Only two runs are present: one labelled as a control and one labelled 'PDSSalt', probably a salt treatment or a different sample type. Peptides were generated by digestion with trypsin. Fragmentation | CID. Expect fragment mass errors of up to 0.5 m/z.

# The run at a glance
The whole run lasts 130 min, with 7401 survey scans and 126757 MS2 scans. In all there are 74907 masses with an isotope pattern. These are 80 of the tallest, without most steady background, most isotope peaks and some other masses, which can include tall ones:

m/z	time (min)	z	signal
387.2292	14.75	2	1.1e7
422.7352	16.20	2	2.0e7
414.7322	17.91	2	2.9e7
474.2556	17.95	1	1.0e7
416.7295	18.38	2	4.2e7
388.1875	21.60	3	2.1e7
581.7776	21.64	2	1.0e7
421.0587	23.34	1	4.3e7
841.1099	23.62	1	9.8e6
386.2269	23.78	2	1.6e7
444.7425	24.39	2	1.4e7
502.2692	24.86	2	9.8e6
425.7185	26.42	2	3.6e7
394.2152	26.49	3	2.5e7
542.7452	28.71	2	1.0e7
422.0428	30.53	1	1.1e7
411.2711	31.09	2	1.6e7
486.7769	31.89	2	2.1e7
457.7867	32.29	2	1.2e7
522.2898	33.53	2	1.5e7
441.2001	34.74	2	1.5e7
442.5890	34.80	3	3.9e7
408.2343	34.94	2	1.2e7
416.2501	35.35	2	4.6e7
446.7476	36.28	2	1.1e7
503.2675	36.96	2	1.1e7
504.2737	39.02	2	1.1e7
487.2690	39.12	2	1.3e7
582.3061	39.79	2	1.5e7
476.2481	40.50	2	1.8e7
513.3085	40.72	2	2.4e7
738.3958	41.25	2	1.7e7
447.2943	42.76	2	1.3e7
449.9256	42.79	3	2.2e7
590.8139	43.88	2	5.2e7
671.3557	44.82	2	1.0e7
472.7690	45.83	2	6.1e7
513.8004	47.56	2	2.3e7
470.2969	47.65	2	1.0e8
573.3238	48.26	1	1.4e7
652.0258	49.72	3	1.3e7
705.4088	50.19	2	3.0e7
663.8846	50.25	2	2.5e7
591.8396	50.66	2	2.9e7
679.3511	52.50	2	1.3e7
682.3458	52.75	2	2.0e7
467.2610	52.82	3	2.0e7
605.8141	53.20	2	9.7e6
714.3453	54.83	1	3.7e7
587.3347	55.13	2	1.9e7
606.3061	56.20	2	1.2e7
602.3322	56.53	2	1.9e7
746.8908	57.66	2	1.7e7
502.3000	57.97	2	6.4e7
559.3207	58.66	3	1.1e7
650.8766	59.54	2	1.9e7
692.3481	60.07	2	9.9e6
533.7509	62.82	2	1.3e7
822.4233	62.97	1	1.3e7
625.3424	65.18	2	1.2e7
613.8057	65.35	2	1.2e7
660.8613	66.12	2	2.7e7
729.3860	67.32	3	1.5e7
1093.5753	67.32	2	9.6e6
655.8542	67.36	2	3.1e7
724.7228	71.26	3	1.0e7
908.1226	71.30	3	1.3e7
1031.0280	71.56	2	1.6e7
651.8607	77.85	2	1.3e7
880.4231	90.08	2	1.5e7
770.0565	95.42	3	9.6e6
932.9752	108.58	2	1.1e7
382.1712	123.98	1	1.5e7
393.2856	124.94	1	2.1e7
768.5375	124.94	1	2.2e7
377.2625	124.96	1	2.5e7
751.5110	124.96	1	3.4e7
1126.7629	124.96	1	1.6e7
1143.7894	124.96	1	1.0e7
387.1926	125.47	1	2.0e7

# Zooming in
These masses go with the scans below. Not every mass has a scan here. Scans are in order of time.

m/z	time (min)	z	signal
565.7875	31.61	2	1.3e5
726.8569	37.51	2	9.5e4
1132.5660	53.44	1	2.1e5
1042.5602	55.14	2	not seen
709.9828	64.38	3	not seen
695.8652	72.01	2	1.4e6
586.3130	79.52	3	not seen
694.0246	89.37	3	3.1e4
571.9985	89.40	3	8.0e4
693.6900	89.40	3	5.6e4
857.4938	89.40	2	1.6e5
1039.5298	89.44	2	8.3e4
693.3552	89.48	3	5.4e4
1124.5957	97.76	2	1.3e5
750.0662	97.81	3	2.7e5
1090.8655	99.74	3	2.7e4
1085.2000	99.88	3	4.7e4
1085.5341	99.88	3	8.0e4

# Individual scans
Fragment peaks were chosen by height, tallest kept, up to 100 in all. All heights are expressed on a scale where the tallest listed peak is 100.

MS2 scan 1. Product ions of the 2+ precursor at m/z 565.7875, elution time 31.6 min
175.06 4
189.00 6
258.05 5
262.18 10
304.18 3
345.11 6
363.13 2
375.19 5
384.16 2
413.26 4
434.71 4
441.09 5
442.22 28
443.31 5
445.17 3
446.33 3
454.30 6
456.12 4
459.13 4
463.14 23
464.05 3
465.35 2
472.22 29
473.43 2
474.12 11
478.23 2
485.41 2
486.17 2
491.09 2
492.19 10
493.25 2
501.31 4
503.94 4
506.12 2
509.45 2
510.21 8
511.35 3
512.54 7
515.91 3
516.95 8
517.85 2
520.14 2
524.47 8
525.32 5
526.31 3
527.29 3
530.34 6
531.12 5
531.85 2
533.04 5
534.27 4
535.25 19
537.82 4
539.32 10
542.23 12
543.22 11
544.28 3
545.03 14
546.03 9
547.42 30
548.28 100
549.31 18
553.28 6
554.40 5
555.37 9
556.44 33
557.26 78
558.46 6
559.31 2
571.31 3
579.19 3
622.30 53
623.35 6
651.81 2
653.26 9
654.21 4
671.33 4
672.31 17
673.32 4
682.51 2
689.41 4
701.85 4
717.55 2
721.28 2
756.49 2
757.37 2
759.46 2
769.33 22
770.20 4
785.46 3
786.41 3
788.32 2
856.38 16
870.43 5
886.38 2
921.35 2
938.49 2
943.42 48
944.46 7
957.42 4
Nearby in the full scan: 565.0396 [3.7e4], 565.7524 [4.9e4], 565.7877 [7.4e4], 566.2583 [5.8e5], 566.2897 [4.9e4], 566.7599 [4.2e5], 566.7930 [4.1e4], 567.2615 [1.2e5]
Putative peptide: EDTLTEPVAR
Conf.: 99%
Alternative assignments: none found
Peak labels: 557.26 p-H2O++, 442.22 y4, 672.31 y6, 542.23 b5-H2O, 553.28 y5-H2O, 345.11 y3, 443.31 y4 13C, 671.33 b6-H2O, 459.13 b4, 673.32 y6 13C, 689.41 b6, 175.06 y1, 785.46 y7, 571.31 y5, 938.49 b9-H2O

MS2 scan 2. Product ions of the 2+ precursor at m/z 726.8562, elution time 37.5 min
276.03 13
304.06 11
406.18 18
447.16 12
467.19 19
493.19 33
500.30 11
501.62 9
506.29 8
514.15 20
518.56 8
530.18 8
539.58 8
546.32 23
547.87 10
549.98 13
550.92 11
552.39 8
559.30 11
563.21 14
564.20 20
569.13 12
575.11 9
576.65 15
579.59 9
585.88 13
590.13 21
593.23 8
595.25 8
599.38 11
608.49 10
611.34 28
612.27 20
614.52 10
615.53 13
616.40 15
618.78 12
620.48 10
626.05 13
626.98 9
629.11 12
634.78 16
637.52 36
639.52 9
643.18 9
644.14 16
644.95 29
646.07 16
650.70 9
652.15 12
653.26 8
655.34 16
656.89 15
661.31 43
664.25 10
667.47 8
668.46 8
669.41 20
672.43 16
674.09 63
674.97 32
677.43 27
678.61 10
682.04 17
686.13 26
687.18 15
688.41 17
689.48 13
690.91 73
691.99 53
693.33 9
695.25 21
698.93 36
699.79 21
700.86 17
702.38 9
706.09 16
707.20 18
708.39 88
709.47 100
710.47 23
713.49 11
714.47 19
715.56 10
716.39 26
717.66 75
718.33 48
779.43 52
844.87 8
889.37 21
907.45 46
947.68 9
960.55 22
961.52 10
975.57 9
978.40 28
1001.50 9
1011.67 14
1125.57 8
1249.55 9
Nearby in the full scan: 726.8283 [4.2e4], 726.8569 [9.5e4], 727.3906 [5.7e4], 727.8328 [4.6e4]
Putative peptide: VLDFAQSQASSGSR
Conf.: 99%
Alternative assignments: none found
Peak labels: 717.66 p-H2O++, 674.09 b6, 779.43 y8, 907.45 y9, 493.19 y5, 674.97 b6 13C, 978.40 y10, 677.43 y13++, 546.32 b5, 889.37 b8, 564.20 y6, 406.18 y4, 447.16 a4, 1125.57 y11

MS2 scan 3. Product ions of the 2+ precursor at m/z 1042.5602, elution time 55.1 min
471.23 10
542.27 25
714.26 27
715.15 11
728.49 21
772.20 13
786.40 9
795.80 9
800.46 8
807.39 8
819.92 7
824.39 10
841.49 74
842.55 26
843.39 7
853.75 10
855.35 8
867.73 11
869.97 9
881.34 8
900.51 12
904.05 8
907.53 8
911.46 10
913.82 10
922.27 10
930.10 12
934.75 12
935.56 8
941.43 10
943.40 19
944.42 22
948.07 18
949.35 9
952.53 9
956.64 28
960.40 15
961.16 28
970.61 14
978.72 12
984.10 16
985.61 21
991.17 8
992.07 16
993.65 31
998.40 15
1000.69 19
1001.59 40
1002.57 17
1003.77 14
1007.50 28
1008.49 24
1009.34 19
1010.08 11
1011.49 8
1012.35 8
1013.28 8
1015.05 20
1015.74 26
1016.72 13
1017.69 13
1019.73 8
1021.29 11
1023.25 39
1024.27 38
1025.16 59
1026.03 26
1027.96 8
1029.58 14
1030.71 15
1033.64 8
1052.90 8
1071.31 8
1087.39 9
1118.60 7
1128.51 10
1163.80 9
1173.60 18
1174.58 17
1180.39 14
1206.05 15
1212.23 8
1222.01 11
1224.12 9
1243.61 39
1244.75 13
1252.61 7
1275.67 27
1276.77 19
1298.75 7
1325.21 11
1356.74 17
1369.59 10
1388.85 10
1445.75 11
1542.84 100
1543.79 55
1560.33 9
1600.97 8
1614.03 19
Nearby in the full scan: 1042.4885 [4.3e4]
Putative peptide: KEAAAAPGLGYVDLPNTQIR
Conf.: 99%
Alternative assignments: none found
Peak labels: 1542.84 y14, 841.49 y7, 1543.79 y14 13C, 1001.59 a11, 1243.61 b13, 956.64 y8, 1275.67 y11, 842.55 y7 13C, 542.27 b6, 728.49 y6, 1276.77 y11 13C, 1356.74 b14, 1029.58 b11, 1244.75 b13 13C, 978.72 y19++, 1445.75 y13, 1388.85 y12, 471.23 b5, 1033.64 p-H2O++, 1011.49 b11-H2O, 807.39 y15++

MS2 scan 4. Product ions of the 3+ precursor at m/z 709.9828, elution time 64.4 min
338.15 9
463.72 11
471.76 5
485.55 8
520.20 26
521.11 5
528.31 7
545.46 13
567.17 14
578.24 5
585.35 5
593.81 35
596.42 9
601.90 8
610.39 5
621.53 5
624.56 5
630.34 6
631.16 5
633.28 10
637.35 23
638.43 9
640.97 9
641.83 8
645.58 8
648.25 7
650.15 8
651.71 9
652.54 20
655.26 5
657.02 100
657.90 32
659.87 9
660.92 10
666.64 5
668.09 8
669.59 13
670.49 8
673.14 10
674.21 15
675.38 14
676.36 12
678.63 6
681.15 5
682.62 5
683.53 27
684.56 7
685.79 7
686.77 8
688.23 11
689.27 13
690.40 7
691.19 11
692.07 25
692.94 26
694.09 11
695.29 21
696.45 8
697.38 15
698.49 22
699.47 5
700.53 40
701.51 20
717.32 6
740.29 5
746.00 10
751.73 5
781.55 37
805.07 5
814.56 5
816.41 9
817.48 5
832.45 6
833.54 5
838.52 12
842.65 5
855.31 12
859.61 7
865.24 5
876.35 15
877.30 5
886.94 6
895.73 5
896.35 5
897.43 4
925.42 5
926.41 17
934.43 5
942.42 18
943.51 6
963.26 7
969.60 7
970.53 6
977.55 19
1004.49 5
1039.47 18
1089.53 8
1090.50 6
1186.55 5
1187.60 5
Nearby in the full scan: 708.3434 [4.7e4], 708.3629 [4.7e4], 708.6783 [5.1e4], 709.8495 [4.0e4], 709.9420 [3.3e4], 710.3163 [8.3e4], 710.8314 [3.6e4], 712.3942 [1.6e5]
Putative peptide: HIYNPDWLFSC(+57.02)GANDYR
Conf.: 99%
Alternative assignments: none found
Peak labels: 781.55 b13++, 593.81 b9++, 520.20 b8++, 637.35 b10++, 695.29 y6, 977.55 b16++, 1039.47 b8, 942.42 y8, 926.41 b7, 567.17 y4, 545.46 y9++, 838.52 b14++, 855.31 y7, 463.72 b7++, 746.00 b12++, 338.15 y2, 696.45 y6 13C, 1089.53 y9, 601.90 y10++, 528.31 b4, 943.51 y8 13C, 1090.50 y9 13C, 717.32 b11++, 471.76 y8++, 1186.55 b9, 1187.60 b9 13C, 740.29 b6

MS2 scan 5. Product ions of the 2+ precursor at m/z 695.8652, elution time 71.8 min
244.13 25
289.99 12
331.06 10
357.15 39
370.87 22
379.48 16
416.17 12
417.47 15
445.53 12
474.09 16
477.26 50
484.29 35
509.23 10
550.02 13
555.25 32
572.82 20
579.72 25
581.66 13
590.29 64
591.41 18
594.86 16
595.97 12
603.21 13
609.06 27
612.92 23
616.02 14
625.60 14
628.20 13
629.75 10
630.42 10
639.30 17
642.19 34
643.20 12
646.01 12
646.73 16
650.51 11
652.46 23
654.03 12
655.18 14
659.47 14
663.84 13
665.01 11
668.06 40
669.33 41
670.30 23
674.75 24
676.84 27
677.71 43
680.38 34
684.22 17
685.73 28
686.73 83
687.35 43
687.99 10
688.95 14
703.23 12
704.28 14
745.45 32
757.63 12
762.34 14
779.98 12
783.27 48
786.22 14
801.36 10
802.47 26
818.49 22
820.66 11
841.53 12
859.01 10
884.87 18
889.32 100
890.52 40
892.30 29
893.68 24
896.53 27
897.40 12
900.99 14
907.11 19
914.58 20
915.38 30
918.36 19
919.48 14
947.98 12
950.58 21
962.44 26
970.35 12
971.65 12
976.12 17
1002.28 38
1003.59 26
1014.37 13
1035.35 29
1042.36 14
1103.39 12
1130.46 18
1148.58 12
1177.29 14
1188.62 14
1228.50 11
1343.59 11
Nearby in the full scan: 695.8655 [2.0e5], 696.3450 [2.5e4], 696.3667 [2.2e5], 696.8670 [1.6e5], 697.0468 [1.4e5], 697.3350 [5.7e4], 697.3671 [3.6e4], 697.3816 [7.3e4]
Putative peptide: AMSVLADILQDSK
Conf.: 99%
Alternative assignments: none found
Peak labels: 889.32 y8, 686.73 p-H2O++, 590.29 y5, 477.26 y4, 783.27 b8-H2O, 1002.28 y9, 484.29 b5-H2O, 555.25 b6-H2O, 818.49 y7, 914.58 b9, 591.41 y5 13C, 594.86 y11++, 1188.62 y11, 1042.36 b10, 703.23 y6, 289.99 b3, 801.36 b8, 331.06 y3-H2O

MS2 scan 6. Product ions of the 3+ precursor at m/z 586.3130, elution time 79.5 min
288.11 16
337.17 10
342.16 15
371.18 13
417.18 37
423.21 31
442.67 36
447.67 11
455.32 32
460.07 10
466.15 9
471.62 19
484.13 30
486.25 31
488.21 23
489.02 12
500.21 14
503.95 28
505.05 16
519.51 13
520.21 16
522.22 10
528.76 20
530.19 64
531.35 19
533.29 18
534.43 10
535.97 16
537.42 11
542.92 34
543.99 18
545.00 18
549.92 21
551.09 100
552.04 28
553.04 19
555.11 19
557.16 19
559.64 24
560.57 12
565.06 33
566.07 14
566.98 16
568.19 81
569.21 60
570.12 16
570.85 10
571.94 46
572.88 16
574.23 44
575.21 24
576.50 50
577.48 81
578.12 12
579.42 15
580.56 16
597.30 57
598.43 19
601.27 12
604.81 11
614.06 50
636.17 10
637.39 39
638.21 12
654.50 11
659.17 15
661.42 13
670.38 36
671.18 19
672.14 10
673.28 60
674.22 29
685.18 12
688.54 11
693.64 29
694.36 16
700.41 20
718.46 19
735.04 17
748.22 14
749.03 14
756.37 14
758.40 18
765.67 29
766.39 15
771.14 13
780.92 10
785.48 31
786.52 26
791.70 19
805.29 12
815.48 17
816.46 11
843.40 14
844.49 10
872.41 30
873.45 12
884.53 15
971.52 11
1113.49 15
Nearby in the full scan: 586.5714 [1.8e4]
Putative peptide: GAIEILGPYGISYTFR
Conf.: 99%
Alternative assignments: none found
Peak labels: 577.48 b12-H2O++, 673.28 y5, 597.30 b6, 637.39 y11++, 542.92 b11++, 423.21 y3, 486.25 b10++, 484.13 b5, 674.22 y5 13C, 503.95 y8++, 718.46 b14++, 598.43 b6 13C, 758.40 y13++, 843.40 y7, 371.18 b4, 971.52 b10, 844.49 y7 13C

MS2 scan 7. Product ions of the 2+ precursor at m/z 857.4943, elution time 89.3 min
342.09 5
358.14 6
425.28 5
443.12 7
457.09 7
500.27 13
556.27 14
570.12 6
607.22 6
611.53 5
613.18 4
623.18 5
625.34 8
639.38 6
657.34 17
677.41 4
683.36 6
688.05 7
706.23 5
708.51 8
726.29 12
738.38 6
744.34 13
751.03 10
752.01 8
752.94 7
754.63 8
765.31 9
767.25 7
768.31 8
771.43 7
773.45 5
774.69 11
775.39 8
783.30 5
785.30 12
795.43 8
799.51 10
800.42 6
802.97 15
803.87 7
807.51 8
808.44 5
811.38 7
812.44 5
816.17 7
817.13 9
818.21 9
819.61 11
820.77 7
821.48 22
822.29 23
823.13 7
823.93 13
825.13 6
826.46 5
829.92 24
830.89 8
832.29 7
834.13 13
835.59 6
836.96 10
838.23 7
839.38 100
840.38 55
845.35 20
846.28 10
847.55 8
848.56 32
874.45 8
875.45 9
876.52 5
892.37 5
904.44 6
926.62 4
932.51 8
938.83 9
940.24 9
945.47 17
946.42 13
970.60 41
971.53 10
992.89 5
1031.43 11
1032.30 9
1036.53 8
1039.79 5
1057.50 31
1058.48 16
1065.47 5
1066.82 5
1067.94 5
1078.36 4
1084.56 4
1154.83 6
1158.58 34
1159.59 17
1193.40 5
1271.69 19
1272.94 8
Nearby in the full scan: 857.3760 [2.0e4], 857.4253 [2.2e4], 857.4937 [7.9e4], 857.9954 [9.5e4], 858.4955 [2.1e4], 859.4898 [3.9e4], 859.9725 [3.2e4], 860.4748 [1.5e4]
Putative peptide: LDTILTSIPMEVILR
Conf.: 90%
Alternative assignments: none found
Peak labels: 839.38 b8-H2O, 840.38 b8-H2O 13C, 970.60 y8, 1158.58 y10, 848.56 p-H2O++, 1057.50 y9, 1271.69 y11, 1159.59 y10 13C, 657.34 b6, 1058.48 y9 13C, 556.27 b5, 500.27 y4, 744.34 b7, 726.29 b7-H2O, 971.53 y8 13C, 443.12 b4, 639.38 b6-H2O, 425.28 b4-H2O

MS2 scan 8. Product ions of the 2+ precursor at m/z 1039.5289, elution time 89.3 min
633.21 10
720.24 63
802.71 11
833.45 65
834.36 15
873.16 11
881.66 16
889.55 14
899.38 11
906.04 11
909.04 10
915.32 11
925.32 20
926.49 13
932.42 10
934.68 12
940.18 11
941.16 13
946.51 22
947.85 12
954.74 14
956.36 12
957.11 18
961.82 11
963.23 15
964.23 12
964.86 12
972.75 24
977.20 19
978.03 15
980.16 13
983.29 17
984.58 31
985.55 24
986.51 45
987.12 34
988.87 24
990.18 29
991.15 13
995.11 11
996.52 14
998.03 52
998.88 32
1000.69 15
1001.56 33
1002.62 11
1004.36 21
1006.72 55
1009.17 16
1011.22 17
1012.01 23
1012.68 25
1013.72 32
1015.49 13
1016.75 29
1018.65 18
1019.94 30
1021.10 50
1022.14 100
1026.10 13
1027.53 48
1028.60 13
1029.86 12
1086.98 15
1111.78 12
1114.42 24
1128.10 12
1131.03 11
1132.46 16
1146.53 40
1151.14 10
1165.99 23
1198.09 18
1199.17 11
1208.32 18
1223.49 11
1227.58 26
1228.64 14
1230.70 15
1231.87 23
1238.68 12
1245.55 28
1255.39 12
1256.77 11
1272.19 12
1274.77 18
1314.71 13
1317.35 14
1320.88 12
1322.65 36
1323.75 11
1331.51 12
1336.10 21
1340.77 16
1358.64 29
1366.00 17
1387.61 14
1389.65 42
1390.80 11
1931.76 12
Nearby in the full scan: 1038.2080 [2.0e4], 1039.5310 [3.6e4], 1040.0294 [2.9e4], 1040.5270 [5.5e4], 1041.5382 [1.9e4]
Putative peptide: LLEDAFDQLSLLSEEDLK
Conf.: 99%
Alternative assignments: none found
Peak labels: 833.45 y7, 720.24 y6, 1027.53 b9-H2O, 1389.65 y12, 1146.53 y10, 1358.64 b12, 1245.55 b11, 1227.58 b11-H2O, 1114.42 b10-H2O, 946.51 y8, 1132.46 b10, 834.36 y7 13C, 1228.64 b11-H2O 13C, 1028.60 b9-H2O 13C, 1015.49 y9-H2O, 1390.80 y12 13C, 915.32 b8-NH3, 932.42 b8, 633.21 y5

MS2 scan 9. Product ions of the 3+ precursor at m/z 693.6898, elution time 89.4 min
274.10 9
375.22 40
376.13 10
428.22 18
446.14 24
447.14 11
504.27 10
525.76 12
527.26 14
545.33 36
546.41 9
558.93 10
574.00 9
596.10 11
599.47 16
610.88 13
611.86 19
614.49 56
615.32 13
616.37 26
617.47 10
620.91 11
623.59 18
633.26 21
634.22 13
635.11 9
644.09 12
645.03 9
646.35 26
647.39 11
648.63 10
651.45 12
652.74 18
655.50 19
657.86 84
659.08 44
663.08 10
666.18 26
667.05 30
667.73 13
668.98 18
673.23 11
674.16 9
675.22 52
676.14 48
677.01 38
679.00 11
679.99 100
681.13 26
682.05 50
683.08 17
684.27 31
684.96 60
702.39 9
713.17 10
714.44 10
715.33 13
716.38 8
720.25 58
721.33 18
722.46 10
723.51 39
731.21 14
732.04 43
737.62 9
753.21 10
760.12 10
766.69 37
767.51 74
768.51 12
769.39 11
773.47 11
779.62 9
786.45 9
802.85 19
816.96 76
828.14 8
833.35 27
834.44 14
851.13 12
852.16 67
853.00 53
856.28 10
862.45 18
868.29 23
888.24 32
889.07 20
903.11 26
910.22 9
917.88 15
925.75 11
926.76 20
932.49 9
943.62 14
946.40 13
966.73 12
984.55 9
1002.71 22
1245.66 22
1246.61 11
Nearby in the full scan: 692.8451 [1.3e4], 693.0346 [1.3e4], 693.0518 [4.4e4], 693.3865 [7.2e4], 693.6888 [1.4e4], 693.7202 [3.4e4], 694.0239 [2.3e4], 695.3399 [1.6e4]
Putative peptide: LLEDAFDQLSLLSEEDLK at M+1
Conf.: 90%
Alternative assignments: none found
Peak labels: 679.99 b12++, 852.16 b15++, 720.25 y6, 614.49 b11-H2O++, 375.22 y3, 723.51 b13++, 833.35 y7, 1245.66 b11, 633.26 y5, 721.33 y6 13C, 623.59 b11++, 834.44 y7 13C, 946.40 y8, 966.73 b17++, 1246.61 b11 13C, 376.13 y3 13C, 504.27 y4, 932.49 b8, 910.22 b16++, 574.00 y10++

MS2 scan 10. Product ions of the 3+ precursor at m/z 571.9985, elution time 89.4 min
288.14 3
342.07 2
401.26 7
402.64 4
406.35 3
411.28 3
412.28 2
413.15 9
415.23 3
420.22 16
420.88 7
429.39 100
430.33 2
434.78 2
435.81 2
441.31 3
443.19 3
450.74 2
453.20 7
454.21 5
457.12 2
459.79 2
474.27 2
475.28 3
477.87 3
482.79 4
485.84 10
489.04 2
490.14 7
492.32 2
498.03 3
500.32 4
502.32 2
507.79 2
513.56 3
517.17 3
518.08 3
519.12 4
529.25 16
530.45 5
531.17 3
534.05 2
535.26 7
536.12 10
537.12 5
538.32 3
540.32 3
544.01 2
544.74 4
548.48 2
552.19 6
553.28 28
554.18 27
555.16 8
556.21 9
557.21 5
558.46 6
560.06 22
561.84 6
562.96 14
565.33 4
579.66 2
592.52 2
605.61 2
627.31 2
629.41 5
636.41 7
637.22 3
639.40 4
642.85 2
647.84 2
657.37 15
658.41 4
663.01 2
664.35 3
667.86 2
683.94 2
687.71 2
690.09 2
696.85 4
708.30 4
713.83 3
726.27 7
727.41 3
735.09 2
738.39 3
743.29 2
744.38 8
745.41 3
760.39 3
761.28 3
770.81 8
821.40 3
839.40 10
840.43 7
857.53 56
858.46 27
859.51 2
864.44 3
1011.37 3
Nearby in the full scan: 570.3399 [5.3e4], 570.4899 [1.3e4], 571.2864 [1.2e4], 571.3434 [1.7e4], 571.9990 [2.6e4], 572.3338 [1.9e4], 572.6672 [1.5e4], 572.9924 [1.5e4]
The same neutral mass as scan 7, at another charge and at about the same time. Shared peaks include that scan's b4, b5, b6, b7 and y4.
Putative peptide: LDTILTSIPMEVILR
Conf.: 99%
Alternative assignments: none found
Peak labels: 429.39 y7++ or b8++, 857.53 b8 or y7, 420.22 b8-H2O++ or y7-H2O++, 529.25 y9++, 657.37 b6, 839.40 b8-H2O or y7-H2O, 485.84 y8++, 556.21 b5, 770.81 b14++, 744.38 b7, 401.26 y3, 629.41 y5, 658.41 b6 13C, 500.32 y4, 639.40 b6-H2O, 288.14 y2, 760.39 y6, 443.19 b4, 745.41 b7 13C

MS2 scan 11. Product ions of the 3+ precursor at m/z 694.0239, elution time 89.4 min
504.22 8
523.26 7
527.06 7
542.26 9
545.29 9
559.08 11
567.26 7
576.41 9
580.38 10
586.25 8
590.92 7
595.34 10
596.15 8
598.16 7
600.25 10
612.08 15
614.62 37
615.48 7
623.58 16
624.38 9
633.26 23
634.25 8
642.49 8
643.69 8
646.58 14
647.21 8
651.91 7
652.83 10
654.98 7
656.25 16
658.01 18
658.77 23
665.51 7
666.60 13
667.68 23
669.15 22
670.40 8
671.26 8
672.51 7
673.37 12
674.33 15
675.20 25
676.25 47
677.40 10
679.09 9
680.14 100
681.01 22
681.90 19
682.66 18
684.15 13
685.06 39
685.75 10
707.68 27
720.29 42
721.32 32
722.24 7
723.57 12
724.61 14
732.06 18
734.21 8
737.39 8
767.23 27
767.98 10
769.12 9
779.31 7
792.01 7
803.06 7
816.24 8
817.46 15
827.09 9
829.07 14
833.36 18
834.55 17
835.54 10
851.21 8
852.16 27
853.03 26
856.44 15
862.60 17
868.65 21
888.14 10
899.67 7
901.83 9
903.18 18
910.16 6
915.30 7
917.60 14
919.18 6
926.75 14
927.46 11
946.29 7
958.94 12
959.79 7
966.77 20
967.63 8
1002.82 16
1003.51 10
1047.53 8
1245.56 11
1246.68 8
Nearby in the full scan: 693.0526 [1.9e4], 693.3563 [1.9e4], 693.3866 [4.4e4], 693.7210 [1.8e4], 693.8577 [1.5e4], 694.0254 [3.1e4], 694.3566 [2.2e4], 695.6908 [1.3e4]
Putative peptide: LLEDAFDQLSLLSEEDLK at M+2
Conf.: 90%
Alternative assignments: none found
Peak labels: 680.14 b12++, 720.29 y6, 614.62 b11-H2O++, 633.26 y5, 966.77 b17++, 833.36 y7, 623.58 b11++, 926.75 y16++, 723.57 b13++, 1245.56 b11, 542.26 b5, 634.25 y5 13C, 1246.68 b11 13C, 504.22 y4, 915.30 b8-NH3, 523.26 b9++

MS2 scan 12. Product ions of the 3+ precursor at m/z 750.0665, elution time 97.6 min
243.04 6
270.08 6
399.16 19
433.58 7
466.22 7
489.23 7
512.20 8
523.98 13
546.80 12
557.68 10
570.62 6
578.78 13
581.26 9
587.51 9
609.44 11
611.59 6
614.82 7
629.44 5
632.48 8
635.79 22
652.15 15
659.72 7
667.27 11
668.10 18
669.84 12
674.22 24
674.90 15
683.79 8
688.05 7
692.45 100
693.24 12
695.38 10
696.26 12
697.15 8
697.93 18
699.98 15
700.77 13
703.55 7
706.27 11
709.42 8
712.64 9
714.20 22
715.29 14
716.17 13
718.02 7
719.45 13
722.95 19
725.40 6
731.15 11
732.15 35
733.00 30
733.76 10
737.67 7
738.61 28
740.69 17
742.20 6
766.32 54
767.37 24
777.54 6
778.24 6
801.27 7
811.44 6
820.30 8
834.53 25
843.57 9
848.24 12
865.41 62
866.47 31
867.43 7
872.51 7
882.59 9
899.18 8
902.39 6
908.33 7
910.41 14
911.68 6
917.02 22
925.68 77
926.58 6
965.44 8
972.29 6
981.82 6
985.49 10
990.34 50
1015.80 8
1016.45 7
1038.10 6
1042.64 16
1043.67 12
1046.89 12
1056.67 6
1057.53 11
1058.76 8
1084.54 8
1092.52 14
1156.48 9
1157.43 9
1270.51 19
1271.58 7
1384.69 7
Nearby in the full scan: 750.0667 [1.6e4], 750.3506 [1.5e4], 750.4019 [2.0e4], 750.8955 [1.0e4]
Putative peptide: GVIEPISDVFVNLVNADFTAK
Conf.: 99%
Alternative assignments: none found
Peak labels: 692.45 b13++, 925.68 y17++, 865.41 y8, 766.32 y7, 990.34 y18++, 866.47 y8 13C, 834.53 b16++, 767.37 y7 13C, 635.79 b12++, 399.16 b4, 1270.51 b12, 1042.64 b20-H2O++, 652.15 y6, 910.41 b9, 1092.52 y10, 578.78 b11++, 719.45 y13++, 669.84 y12++, 696.26 b7, 546.80 y10++, 1057.53 b10, 609.44 b6, 581.26 y5, 1156.48 b11, 965.44 b18++, 820.30 y15++, 1271.58 b12 13C, 466.22 y4, 270.08 b3

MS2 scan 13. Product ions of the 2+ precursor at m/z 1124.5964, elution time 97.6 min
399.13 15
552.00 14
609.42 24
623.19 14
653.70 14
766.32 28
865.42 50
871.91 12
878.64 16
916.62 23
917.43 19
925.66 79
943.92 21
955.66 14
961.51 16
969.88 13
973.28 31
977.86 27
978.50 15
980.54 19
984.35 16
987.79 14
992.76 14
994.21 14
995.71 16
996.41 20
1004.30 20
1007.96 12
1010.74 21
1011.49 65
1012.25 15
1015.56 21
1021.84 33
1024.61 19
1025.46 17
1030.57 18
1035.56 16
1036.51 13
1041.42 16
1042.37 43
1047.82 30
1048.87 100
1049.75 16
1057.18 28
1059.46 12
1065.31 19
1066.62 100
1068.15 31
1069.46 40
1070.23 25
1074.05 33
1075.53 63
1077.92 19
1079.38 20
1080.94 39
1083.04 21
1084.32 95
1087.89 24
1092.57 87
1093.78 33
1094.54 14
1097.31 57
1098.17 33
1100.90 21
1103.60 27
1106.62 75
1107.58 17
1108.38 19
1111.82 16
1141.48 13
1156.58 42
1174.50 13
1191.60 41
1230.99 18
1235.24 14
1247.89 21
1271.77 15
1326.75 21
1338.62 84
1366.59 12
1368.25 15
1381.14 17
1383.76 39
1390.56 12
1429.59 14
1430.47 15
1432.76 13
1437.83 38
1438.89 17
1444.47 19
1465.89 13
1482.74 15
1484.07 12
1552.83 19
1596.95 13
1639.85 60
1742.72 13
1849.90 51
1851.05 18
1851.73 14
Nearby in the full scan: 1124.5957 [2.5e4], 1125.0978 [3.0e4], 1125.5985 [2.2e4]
Same neutral mass as scan 12, in a different charge state and at about the same time. The peaks in common include that scan's b4, b6, b11, y7, y8, y10 and y17++.
Putative peptide: GVIEPISDVFVNLVNADFTAK
Conf.: 99%
Alternative assignments: none found
Peak labels: 1092.57 y10, 1338.62 y12, 925.66 y17++, 1075.53 y10-NH3, 1639.85 y15, 1849.90 y17, 865.42 y8, 1156.58 b11, 1191.60 y11, 1383.76 b13, 1437.83 y13, 766.32 y7, 609.42 b6, 1552.83 y14, 1851.05 y17 13C, 1438.89 y13 13C, 961.51 y9-NH3, 399.13 b4, 978.50 y9, 1482.74 b14, 1596.95 b15

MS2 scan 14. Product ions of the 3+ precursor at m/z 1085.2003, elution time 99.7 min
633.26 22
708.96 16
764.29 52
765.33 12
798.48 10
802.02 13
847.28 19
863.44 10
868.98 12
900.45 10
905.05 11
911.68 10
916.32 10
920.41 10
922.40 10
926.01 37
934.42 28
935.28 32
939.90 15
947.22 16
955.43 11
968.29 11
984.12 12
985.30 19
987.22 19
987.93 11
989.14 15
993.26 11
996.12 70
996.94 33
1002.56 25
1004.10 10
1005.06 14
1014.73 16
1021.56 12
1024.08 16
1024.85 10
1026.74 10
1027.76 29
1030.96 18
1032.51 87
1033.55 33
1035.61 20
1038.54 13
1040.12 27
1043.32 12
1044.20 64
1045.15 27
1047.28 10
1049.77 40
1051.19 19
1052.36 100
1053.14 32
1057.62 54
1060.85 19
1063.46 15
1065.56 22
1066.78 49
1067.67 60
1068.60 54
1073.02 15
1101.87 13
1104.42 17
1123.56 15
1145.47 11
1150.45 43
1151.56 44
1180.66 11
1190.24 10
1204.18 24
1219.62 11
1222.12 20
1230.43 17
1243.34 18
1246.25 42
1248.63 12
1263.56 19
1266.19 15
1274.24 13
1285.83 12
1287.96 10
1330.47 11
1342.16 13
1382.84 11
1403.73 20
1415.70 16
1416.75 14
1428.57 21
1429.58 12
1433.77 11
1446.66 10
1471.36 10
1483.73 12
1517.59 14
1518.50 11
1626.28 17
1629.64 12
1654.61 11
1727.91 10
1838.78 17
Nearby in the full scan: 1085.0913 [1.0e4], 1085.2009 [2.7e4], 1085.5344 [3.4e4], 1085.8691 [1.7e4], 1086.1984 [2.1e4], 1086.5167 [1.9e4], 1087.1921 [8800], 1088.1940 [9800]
Putative peptide: LAGFTPFLSAVDALNQC(+57.02)NAISEGIMTDELR
Conf.: 90%
Alternative assignments: none found
Peak labels: 1052.36 b20++, 996.12 b19++, 764.29 y6, 1151.56 b22-H2O++ or y21-H2O++, 1150.45 y10, 926.01 y16++, 934.42 y8 or b9, 1204.18 y22++, 633.26 y5, 1403.73 b14, 1263.56 y11, 1063.46 y9, 868.98 y15++, 1483.73 b28++, 765.33 y6 13C, 1382.84 y25++, 1219.62 b12

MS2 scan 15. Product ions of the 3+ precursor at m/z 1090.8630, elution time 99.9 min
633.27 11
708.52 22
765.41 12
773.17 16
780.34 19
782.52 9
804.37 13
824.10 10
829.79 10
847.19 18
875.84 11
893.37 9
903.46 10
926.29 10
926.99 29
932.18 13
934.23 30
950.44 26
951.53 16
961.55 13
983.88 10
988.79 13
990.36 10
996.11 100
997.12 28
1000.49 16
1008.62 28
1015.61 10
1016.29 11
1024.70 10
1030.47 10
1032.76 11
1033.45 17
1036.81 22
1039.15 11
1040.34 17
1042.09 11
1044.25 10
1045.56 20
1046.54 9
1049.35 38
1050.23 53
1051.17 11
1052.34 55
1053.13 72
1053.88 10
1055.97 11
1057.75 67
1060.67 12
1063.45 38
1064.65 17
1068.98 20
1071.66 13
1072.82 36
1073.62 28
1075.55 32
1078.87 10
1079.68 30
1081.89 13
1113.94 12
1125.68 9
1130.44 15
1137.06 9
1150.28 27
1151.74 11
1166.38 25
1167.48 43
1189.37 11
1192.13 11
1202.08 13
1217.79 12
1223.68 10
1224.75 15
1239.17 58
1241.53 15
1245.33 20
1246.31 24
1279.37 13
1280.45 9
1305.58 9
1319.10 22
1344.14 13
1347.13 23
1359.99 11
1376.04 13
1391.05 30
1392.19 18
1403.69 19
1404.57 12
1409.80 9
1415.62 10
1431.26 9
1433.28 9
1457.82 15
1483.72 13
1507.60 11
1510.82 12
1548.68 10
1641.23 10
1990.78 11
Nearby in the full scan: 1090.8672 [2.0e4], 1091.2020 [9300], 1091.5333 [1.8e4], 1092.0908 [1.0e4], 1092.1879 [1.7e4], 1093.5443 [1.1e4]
Putative peptide: LAGFTPFLSAVDALNQC(+57.02)NAISEGIM(+15.99)TDELR at M+1
Conf.: 85%
Alternative assignments: none found
Peak labels: 996.11 b19++, 1052.34 b20++, 934.23 y16++ or b9, 950.44 y8, 1166.38 y10, 1319.10 b25++, 1403.69 b14, 780.34 y6, 951.53 y8 13C, 1279.37 y11, 1404.57 b14 13C, 633.27 y5, 1990.78 b19, 990.36 y17++, 903.46 b17++, 1280.45 y11 13C, 893.37 y7

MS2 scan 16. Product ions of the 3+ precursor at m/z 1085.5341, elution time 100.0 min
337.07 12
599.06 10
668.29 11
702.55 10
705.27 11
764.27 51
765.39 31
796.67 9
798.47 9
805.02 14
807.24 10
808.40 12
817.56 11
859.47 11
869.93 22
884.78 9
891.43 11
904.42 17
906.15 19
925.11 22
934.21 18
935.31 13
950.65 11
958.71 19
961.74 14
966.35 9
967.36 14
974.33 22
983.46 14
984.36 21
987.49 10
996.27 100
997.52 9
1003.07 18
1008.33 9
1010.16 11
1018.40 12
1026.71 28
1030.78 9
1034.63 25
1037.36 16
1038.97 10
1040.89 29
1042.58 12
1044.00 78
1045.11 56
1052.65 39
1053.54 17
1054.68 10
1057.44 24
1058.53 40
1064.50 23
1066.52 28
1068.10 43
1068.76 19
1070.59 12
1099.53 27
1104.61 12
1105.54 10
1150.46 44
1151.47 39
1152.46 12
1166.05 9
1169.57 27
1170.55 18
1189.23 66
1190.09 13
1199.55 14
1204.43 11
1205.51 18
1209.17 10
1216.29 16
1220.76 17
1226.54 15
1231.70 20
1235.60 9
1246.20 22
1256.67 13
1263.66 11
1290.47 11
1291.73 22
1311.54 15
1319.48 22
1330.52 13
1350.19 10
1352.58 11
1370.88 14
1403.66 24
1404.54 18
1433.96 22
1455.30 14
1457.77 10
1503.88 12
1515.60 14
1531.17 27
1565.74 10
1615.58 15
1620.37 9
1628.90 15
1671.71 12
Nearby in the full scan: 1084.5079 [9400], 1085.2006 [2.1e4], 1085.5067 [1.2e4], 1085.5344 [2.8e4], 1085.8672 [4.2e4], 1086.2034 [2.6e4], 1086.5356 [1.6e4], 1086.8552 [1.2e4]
Putative peptide: LAGFTPFLSAVDALNQC(+57.02)NAISEGIMTDELR at M+1
Conf.: 70%
Alternative assignments: LAGFTPFLSAVDALN(+0.98)QC(+57.02)NAISEGIMTDELR - 15%
Peak labels for the leading candidate: 996.27 b19++, 1189.23 b23++, 764.27 y6, 1150.46 y10, 1151.47 y10 13C, 1052.65 b20++, 765.39 y6 13C, 1403.66 b14, 934.21 y8 or b9, 1404.54 b14 13C, 805.02 y14++, 1104.61 b11, 1290.47 b13, 1263.66 y11, 1105.54 b11 13C

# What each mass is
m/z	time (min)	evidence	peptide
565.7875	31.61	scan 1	EDTLTEPVAR
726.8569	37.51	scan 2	VLDFAQSQASSGSR
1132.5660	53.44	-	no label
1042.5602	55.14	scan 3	KEAAAAPGLGYVDLPNTQIR
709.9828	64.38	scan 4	HIYNPDWLFSC(+57.02)GANDYR
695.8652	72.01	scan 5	AMSVLADILQDSK
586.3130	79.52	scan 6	GAIEILGPYGISYTFR
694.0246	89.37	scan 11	LLEDAFDQLSLLSEEDLK at M+2
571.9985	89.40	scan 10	LDTILTSIPMEVILR
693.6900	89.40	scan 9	LLEDAFDQLSLLSEEDLK at M+1
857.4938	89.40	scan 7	LDTILTSIPMEVILR
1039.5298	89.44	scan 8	LLEDAFDQLSLLSEEDLK
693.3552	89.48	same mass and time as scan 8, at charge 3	LLEDAFDQLSLLSEEDLK
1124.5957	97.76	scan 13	GVIEPISDVFVNLVNADFTAK
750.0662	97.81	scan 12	GVIEPISDVFVNLVNADFTAK
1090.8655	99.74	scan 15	LAGFTPFLSAVDALNQC(+57.02)NAISEGIM(+15.99)TDELR at M+1
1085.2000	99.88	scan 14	LAGFTPFLSAVDALNQC(+57.02)NAISEGIMTDELR
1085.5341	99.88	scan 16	LAGFTPFLSAVDALNQC(+57.02)NAISEGIMTDELR at M+1 (uncertain)